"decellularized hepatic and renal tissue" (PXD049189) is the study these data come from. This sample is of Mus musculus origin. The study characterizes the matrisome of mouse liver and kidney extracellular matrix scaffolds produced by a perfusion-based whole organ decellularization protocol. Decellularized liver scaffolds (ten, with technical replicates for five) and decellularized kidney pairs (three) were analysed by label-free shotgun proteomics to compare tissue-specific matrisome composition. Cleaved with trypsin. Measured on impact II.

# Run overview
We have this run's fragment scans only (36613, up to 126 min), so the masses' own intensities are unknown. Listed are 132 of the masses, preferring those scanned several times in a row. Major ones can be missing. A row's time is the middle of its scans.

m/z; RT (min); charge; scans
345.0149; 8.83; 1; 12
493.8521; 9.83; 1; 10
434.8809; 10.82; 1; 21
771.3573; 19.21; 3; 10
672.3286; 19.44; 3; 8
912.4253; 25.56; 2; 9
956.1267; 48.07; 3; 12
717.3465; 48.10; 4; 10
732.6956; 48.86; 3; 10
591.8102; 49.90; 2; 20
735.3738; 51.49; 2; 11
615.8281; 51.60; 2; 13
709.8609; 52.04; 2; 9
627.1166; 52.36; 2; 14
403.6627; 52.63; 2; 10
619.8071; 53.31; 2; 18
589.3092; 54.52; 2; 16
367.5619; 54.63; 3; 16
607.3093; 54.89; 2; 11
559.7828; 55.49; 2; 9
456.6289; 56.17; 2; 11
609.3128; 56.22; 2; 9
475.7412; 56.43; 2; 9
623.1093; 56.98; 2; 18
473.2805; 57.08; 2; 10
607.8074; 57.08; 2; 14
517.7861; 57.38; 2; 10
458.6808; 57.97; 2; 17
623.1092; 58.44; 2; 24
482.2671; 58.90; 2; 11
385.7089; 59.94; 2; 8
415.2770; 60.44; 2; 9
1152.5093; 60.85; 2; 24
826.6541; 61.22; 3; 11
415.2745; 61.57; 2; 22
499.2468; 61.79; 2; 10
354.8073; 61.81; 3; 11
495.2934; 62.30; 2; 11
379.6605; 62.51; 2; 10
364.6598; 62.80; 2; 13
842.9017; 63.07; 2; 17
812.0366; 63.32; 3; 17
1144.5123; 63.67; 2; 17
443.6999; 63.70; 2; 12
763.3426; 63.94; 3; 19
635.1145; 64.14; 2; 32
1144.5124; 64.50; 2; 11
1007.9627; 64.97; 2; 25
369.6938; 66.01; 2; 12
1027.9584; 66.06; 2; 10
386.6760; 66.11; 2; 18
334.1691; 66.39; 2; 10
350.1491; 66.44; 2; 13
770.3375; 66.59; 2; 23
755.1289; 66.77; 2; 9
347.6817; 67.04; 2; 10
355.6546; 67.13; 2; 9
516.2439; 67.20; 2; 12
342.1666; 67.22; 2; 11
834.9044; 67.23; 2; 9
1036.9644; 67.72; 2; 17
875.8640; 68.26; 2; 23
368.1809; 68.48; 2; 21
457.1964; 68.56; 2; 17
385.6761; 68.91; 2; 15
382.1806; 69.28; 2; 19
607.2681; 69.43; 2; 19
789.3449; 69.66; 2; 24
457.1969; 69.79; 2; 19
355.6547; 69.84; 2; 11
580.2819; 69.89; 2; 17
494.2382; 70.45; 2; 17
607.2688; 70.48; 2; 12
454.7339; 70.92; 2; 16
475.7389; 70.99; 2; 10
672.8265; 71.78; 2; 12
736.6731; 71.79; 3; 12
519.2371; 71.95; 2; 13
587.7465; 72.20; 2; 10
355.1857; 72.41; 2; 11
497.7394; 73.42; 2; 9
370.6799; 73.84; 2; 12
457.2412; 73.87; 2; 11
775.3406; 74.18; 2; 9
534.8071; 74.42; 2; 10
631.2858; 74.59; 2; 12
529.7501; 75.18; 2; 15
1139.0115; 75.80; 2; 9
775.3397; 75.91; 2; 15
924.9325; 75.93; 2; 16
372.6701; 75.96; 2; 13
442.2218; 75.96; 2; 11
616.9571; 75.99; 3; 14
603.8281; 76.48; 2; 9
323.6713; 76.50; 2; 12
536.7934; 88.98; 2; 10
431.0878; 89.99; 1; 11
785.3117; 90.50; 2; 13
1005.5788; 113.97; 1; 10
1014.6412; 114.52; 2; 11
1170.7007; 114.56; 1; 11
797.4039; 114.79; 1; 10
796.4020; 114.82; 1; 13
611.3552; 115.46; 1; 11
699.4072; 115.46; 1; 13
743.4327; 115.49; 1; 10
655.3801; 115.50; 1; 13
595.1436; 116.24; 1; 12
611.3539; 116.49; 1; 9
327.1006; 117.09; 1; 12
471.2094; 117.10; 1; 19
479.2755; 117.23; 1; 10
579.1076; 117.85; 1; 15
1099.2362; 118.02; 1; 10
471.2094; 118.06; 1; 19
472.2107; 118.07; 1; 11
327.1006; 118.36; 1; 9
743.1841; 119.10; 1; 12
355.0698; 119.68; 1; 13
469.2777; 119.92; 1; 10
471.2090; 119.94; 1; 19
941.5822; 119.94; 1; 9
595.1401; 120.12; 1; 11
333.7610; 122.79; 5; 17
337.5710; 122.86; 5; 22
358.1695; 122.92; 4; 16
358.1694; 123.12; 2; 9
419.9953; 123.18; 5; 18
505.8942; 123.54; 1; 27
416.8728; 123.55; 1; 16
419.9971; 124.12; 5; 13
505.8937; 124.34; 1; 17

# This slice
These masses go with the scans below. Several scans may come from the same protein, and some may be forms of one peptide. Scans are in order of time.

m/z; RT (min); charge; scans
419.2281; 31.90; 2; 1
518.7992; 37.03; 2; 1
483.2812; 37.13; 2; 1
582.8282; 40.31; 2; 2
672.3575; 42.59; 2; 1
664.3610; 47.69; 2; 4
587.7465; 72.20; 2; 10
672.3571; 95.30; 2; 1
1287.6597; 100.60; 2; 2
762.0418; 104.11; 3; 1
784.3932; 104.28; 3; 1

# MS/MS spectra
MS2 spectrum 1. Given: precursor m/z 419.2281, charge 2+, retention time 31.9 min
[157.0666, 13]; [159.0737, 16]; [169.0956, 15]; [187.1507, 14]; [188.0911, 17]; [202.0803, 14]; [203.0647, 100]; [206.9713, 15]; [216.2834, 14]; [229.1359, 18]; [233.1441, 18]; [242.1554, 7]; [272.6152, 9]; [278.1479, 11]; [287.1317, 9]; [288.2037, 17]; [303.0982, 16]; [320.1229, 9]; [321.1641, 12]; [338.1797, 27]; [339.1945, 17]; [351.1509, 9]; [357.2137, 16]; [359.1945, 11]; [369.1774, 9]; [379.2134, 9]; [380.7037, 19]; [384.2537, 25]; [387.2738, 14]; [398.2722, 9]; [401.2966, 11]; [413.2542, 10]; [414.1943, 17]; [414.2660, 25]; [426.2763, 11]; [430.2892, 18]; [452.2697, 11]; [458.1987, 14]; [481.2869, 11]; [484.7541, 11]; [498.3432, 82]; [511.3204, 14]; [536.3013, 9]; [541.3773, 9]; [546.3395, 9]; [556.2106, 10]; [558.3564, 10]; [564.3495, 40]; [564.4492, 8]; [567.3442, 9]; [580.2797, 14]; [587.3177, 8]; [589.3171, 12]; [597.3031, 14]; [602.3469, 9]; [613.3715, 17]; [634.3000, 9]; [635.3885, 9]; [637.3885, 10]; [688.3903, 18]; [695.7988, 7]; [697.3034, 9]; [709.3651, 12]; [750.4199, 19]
Likeliest peptide: SDALLYR
Probability: 95%
Close rivals: none close
From: Cytochrome c oxidase subunit 7A2, mitochondrial (Cox7a2, P48771)
Ions assigned:
y2	338.1797
y4	564.3495
y5	635.3885
y6	750.4199
b2	203.0647
y4-H2O	546.3395
b4-H2O	369.1774

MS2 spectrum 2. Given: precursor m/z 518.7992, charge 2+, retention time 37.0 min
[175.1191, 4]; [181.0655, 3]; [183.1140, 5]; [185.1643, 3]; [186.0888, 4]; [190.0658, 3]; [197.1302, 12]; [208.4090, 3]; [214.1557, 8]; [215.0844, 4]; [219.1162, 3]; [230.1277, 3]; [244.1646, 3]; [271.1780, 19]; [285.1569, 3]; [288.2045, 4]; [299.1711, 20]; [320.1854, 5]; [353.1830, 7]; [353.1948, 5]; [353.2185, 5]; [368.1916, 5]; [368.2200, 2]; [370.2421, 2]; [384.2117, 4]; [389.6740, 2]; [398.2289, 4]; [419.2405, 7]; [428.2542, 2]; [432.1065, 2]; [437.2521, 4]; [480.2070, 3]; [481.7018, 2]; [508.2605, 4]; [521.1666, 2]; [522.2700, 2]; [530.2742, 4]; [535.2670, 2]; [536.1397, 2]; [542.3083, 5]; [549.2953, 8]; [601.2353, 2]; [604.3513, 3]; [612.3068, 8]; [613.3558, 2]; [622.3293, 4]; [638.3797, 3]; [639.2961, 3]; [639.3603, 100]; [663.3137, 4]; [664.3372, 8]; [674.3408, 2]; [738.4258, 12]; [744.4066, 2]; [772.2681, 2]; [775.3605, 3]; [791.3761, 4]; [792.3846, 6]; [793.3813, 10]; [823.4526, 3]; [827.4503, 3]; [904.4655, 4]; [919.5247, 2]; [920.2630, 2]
Likeliest peptide: AGGLVPGGPGVR
Probability: 99%
Close rivals: none close
From: Elastin (Eln, P54320)
Ions assigned:
y1	175.1191
y4	428.2542
y6	542.3083
y7	639.3603
y7++	320.1854
y8	738.4258
b3	186.0888
b4	299.1711
y7-NH3	622.3293
a4	271.1780
int(VP)	197.1302

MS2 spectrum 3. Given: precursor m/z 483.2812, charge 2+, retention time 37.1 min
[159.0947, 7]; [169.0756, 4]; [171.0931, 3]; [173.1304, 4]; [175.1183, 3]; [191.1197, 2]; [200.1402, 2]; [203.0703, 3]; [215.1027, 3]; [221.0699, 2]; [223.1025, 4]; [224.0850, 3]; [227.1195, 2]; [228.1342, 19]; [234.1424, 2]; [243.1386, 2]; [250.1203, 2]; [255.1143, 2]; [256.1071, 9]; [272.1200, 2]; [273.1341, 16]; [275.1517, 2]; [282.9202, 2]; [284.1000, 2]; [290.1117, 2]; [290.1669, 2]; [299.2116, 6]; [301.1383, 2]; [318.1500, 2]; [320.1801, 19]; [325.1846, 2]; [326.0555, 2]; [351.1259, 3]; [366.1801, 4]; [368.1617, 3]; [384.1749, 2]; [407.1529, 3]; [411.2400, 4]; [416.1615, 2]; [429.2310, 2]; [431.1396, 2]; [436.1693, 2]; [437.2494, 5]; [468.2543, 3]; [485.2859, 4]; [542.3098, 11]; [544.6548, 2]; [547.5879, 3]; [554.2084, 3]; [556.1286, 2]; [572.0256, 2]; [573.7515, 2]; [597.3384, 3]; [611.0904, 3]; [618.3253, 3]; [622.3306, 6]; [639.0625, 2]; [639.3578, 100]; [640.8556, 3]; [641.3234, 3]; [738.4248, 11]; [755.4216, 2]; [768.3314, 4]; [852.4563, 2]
Relative to scan 2, this peptide measures about 71.04 Da lighter. The peaks in common include that scan's y1, y6, y7, y7++ and y8. Shifted by that mass: that scan's b4 to 228.1342 (b3 here).
Likeliest peptide: GGLVPGGPGVR
Probability: 99%
Close rivals: none close
From: Elastin (Eln, P54320)
Ions assigned:
y1	175.1183
y5	485.2859
y6	542.3098
y7	639.3578
y7++	320.1801
y8	738.4248
b3	228.1342
y4-NH3	411.2400
y5-NH3	468.2543
y7-NH3	622.3306
a3	200.1402
int(PGGPG)	366.1801

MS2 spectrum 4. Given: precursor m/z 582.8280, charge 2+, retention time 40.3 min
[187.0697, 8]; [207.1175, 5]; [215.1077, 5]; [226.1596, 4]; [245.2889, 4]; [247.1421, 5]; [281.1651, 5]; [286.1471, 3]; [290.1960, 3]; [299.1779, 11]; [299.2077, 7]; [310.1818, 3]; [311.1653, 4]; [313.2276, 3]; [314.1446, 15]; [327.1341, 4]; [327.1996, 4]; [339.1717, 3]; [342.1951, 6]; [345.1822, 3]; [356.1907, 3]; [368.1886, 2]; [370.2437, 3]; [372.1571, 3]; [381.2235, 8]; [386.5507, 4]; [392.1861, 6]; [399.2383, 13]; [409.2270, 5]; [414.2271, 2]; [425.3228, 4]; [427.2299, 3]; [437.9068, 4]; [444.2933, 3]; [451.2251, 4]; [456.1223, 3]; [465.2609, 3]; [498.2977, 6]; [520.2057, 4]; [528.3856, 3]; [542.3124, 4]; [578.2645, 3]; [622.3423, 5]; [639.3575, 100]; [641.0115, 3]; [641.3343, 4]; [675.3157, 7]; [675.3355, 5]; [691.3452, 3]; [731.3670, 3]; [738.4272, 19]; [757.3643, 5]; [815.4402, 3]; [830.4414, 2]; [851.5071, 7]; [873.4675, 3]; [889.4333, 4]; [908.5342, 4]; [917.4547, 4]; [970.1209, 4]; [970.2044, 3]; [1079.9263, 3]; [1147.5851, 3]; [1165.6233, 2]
Relative to scan 2, this peptide measures about 128.06 Da heavier. Shared peaks include scan 2's y6, y7 and y8. Shifted by that mass: scan 2's b3 to 314.1446 (b5 here), b4 to 427.2299 (b6 here).
Likeliest peptide: GAAGGLVPGGPGVR
Probability: 85%
Close rivals: none close
From: Elastin (Eln, P54320)
Ions assigned:
y6	542.3124
y7	639.3575
y8	738.4272
y9	851.5071
y10	908.5342
b5	314.1446
b6	427.2299
y7-NH3	622.3423
b6-H2O	409.2270
b12-H2O	873.4675
a6	399.2383

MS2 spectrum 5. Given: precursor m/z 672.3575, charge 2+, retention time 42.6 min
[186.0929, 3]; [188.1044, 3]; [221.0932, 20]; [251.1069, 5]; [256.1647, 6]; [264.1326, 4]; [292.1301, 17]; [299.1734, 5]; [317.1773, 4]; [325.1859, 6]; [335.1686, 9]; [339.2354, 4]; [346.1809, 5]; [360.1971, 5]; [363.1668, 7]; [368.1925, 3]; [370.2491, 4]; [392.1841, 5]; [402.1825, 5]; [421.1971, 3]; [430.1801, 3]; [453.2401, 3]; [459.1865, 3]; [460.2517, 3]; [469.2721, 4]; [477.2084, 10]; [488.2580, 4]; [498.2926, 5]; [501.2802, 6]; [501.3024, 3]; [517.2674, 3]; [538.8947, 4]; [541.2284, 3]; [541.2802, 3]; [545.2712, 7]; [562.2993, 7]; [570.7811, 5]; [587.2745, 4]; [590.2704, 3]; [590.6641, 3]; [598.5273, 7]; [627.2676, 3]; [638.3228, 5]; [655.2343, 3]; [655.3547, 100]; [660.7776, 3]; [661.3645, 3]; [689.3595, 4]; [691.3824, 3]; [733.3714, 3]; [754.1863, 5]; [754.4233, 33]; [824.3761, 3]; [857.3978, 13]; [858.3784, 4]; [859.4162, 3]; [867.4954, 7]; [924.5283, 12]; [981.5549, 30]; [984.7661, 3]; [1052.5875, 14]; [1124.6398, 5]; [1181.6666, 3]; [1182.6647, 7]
Likeliest peptide: YGAAGGLVPGGP(ox)GVR
Probability: 65%
Close rivals: none close
From: Elastin (Eln, P54320), if the peptide is right
Ions assigned:
y5	501.2802
y7	655.3547
y8	754.4233
y10	924.5283
y11	981.5549
y12	1052.5875
b2	221.0932
b3	292.1301
b4	363.1668
b6	477.2084
b8	689.3595
y6-NH3	541.2802
y7-NH3	638.3228
b5-H2O	402.1825
a3	264.1326
a8	661.3645
int(AGGL)	299.1734

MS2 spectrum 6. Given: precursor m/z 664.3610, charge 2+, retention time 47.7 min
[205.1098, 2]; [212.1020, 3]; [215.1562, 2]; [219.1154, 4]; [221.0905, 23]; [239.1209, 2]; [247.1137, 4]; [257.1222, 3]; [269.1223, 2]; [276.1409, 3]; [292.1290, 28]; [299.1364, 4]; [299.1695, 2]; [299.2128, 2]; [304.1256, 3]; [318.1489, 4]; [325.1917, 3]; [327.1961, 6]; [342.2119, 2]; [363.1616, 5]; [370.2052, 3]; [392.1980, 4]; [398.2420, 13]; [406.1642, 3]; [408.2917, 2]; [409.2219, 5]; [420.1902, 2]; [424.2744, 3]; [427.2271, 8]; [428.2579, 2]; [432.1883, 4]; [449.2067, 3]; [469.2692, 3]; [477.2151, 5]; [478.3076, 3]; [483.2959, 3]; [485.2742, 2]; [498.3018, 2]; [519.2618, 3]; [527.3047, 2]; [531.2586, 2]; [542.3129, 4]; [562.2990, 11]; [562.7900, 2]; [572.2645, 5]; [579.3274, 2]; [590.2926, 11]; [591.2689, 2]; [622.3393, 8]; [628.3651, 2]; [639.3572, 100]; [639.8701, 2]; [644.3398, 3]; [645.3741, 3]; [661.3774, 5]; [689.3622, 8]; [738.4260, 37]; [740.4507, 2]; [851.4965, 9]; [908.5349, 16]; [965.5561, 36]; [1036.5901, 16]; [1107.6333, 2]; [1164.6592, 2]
Against scan 4, this peptide measures about 163.07 Da heavier. The peaks in common include that scan's y6, y7, y8, y9 and y10. Moved by the same mass: that scan's b5 to 477.2151 (b6 here), b6 to 590.2926 (b7 here).
Likeliest peptide: YGAAGGLVPGGPGVR
Probability: 99%
Close rivals: none close
From: Elastin (Eln, P54320)
Ions assigned:
y4	428.2579
y5	485.2742
y6	542.3129
y7	639.3572
y8	738.4260
y9	851.4965
y10	908.5349
y11	965.5561
y12	1036.5901
y13	1107.6333
y14	1164.6592
b2	221.0905
b3	292.1290
b4	363.1616
b5	420.1902
b6	477.2151
b7	590.2926
b8	689.3622
y7-NH3	622.3393
a7	562.2990
int(PGG)	212.1020
int(GAAG)	257.1222
int(GGPG)	269.1223
int(AGGL)	299.1695

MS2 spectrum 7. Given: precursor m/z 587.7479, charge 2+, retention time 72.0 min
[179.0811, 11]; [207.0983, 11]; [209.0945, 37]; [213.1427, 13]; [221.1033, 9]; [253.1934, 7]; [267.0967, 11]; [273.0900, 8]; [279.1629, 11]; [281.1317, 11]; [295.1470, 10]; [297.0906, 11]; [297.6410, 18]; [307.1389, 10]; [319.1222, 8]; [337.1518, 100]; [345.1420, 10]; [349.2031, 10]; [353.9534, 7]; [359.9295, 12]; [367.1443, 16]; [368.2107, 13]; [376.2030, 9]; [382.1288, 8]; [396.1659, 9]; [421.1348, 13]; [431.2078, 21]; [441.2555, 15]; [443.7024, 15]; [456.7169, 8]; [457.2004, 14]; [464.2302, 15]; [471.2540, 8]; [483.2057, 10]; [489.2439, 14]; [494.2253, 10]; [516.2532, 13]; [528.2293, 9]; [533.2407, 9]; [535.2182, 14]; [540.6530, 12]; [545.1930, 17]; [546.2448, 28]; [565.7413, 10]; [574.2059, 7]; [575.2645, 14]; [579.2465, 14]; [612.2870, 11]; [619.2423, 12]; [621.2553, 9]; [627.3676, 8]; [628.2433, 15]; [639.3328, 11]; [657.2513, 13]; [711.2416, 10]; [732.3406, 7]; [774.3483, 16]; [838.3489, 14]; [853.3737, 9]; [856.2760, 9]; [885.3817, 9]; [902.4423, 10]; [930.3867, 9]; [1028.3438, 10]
Likeliest peptide: (pyro)-QPQYEDHM(ox)K
Probability: 80%
Close rivals: none close
From: Cytochrome P450 2A12 (Cyp2a12, P56593), if the peptide is right
Ions assigned:
y3	431.2078
y4	546.2448
y6	838.3489
b2	209.0945
b3	337.1518
y4-H2O	528.2293
y6-CH4SO	774.3483
prec-NH3++	579.2465

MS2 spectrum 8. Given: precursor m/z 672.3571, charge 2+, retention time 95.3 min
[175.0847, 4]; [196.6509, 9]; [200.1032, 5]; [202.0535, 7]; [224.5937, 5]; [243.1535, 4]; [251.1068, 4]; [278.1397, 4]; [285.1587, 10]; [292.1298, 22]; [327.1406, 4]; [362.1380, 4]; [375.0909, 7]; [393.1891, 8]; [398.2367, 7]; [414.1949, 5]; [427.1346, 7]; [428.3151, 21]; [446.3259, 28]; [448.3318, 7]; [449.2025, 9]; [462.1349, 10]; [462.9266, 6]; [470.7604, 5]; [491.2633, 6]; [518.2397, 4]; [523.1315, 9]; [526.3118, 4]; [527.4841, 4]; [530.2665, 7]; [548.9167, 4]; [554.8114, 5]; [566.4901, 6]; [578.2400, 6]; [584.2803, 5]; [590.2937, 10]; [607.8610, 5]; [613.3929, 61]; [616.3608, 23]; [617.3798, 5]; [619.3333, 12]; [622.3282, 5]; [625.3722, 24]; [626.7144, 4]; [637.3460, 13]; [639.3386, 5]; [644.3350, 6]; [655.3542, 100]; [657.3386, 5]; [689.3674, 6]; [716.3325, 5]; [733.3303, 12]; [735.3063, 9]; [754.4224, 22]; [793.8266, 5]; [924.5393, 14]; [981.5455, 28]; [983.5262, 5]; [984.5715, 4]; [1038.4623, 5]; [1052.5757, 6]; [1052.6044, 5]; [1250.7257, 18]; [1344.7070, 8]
Likeliest peptide: YGAAGGLVPGGP(ox)GVR
Probability: 20%
Close rivals: YGAAGGLVP(ox)GGPGVR - 20%
From: Elastin (Eln, P54320), if the peptide is right
Ions assigned for the first candidate:
y7	655.3542
y8	754.4224
y10	924.5393
y11	981.5455
y12	1052.5757
b3	292.1298
b7	590.2937
b8	689.3674
int(GAA)	200.1032

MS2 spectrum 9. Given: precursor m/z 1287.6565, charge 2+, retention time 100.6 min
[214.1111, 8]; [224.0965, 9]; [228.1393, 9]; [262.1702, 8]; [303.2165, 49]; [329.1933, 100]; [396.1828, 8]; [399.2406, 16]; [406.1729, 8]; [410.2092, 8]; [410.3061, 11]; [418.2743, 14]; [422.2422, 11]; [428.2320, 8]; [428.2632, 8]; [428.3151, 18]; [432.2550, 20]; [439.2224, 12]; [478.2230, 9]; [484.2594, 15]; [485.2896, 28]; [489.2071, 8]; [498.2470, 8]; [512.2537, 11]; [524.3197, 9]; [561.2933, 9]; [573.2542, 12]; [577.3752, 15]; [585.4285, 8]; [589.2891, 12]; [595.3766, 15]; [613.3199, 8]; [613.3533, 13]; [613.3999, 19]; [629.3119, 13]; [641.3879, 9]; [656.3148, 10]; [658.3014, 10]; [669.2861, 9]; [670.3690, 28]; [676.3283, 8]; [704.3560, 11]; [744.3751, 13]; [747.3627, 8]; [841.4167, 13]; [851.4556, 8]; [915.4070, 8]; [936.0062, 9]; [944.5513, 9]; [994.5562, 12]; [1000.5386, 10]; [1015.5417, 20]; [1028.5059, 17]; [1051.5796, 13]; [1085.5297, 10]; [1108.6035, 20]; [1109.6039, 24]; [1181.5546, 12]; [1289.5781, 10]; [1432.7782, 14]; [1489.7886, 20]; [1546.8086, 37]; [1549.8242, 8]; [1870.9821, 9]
Likeliest peptide: YGAAGGLGGPGGLGGPGGLGGPGGLGGAGVPGR
Probability: 90%
Close rivals: none close
From: Elastin (Eln, P54320)
Ions assigned:
y3	329.1933
y4	428.2632
y5	485.2896
y7	613.3533
y8	670.3690
y12	994.5562
y13	1051.5796
y14	1108.6035
y18	1432.7782
y19	1489.7886
y20	1546.8086
y24	1870.9821
y24++	936.0062
b9	704.3560
b13	1028.5059
b14	1085.5297
b8-H2O	629.3119
y14 iso1	1109.6039

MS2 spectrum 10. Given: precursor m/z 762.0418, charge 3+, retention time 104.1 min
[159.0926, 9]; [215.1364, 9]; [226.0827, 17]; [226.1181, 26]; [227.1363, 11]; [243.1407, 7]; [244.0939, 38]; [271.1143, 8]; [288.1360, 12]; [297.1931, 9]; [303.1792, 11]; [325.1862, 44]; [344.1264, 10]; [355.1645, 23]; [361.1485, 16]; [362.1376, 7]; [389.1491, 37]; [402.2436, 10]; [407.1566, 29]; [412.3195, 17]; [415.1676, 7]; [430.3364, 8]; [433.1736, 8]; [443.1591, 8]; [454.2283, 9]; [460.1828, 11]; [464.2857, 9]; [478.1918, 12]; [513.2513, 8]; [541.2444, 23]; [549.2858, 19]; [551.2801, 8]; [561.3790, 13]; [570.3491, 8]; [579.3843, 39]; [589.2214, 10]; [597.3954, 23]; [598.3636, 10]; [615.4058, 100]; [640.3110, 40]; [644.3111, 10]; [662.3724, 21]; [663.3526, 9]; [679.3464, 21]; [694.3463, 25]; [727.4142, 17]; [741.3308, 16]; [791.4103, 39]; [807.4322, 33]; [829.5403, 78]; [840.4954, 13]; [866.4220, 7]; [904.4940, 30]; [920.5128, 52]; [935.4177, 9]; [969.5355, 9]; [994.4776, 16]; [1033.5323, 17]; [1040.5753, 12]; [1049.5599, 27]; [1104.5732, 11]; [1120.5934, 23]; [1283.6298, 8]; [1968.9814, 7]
Likeliest peptide: WEPQVPEQWAELELM(ox)VQR
Probability: 99%
Close rivals: none close
From: Laminin subunit beta-2 (Lamb2, Q61292)
Ions assigned:
y2	303.1792
y3	402.2436
y4	549.2858
y5	662.3724
y6	791.4103
y7	904.4940
y8	1033.5323
y9	1104.5732
y16	1968.9814
b4	541.2444
b5	640.3110
b8	994.4776
y6-CH4SO	727.4142
y7-CH4SO	840.4954
y8-CH4SO	969.5355
y9-CH4SO	1040.5753
a2	288.1360
int(PQV)	325.1862
int(EPQ)	355.1645
int(EPQV)	454.2283
int(PQVPE)	551.2801
int(PQVPEQ)	679.3464
imm. W	159.0926

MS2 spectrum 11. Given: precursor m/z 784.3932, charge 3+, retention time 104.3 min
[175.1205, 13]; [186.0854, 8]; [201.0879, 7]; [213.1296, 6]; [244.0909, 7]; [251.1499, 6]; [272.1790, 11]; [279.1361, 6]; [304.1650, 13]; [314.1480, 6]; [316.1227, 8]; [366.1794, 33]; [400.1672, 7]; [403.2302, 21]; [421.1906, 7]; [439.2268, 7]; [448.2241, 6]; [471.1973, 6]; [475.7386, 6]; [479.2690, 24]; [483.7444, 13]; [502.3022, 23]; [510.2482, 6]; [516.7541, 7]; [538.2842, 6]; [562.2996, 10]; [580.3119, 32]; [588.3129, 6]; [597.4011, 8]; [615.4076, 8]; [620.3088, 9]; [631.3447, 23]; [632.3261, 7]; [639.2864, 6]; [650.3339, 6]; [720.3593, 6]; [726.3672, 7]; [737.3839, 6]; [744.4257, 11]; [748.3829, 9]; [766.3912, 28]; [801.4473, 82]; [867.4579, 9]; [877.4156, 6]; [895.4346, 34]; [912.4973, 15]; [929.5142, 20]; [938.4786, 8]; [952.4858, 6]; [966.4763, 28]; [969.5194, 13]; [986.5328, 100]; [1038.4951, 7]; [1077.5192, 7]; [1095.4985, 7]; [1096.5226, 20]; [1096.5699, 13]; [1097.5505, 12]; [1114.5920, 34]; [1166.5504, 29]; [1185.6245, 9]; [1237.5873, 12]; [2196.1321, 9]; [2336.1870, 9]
Likeliest peptide: LDHLTWEAEAAQGQGLEVVER
Probability: 99%
Close rivals: none close
From: Laminin subunit beta-2 (Lamb2, Q61292)
Ions assigned:
y1	175.1205
y2	304.1650
y3	403.2302
y4	502.3022
y5	631.3447
y6	744.4257
y7	801.4473
y8	929.5142
y9	986.5328
y10	1114.5920
y11	1185.6245
b3	366.1794
b4	479.2690
b5	580.3119
b6	766.3912
b7	895.4346
b7++	448.2241
b8	966.4763
b8++	483.7444
b9	1095.4985
b10	1166.5504
b11	1237.5873
y8-NH3	912.4973
y9-NH3	969.5194
y10-H2O	1096.5699
y10-NH3	1097.5505
y12-NH3++	620.3088
y14-NH3++	720.3593
b5-H2O	562.2996
b6-H2O	748.3829
b7-H2O	877.4156
b9-H2O	1077.5192
a8	938.4786
int(EA)	201.0879
int(HL)	251.1499
int(QGQ)	314.1480
int(HLTW)	538.2842

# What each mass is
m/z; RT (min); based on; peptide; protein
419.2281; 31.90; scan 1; SDALLYR; Cox7a2
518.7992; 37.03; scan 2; AGGLVPGGPGVR; Eln
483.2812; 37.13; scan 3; GGLVPGGPGVR; Eln
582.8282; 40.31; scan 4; GAAGGLVPGGPGVR; Eln
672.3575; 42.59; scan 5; YGAAGGLVPGGP(ox)GVR (uncertain); Eln, if the peptide is right
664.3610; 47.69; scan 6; YGAAGGLVPGGPGVR; Eln
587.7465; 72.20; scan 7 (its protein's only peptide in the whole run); (pyro)-QPQYEDHM(ox)K (uncertain); Cyp2a12, if the peptide is right (rests on one peptide)
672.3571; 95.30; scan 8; YGAAGGLVPGGP(ox)GVR (only a guess); Eln, if the peptide is right
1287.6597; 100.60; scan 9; YGAAGGLGGPGGLGGPGGLGGPGGLGGAGVPGR; Eln
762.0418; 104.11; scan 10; WEPQVPEQWAELELM(ox)VQR; Lamb2
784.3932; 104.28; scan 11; LDHLTWEAEAAQGQGLEVVER; Lamb2

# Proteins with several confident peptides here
- Scans 2, 3, 4, 6 and 9: 5 peptides of Elastin (Eln, P54320). These scans cover residues 372-386 and 672-704 of its 860 residues. Scans 5 and 8 may belong here too.
- Scans 10 and 11: 2 peptides of Laminin subunit beta-2 (Lamb2, Q61292). These scans cover residues 567-587 and 630-647 of its 1799 residues.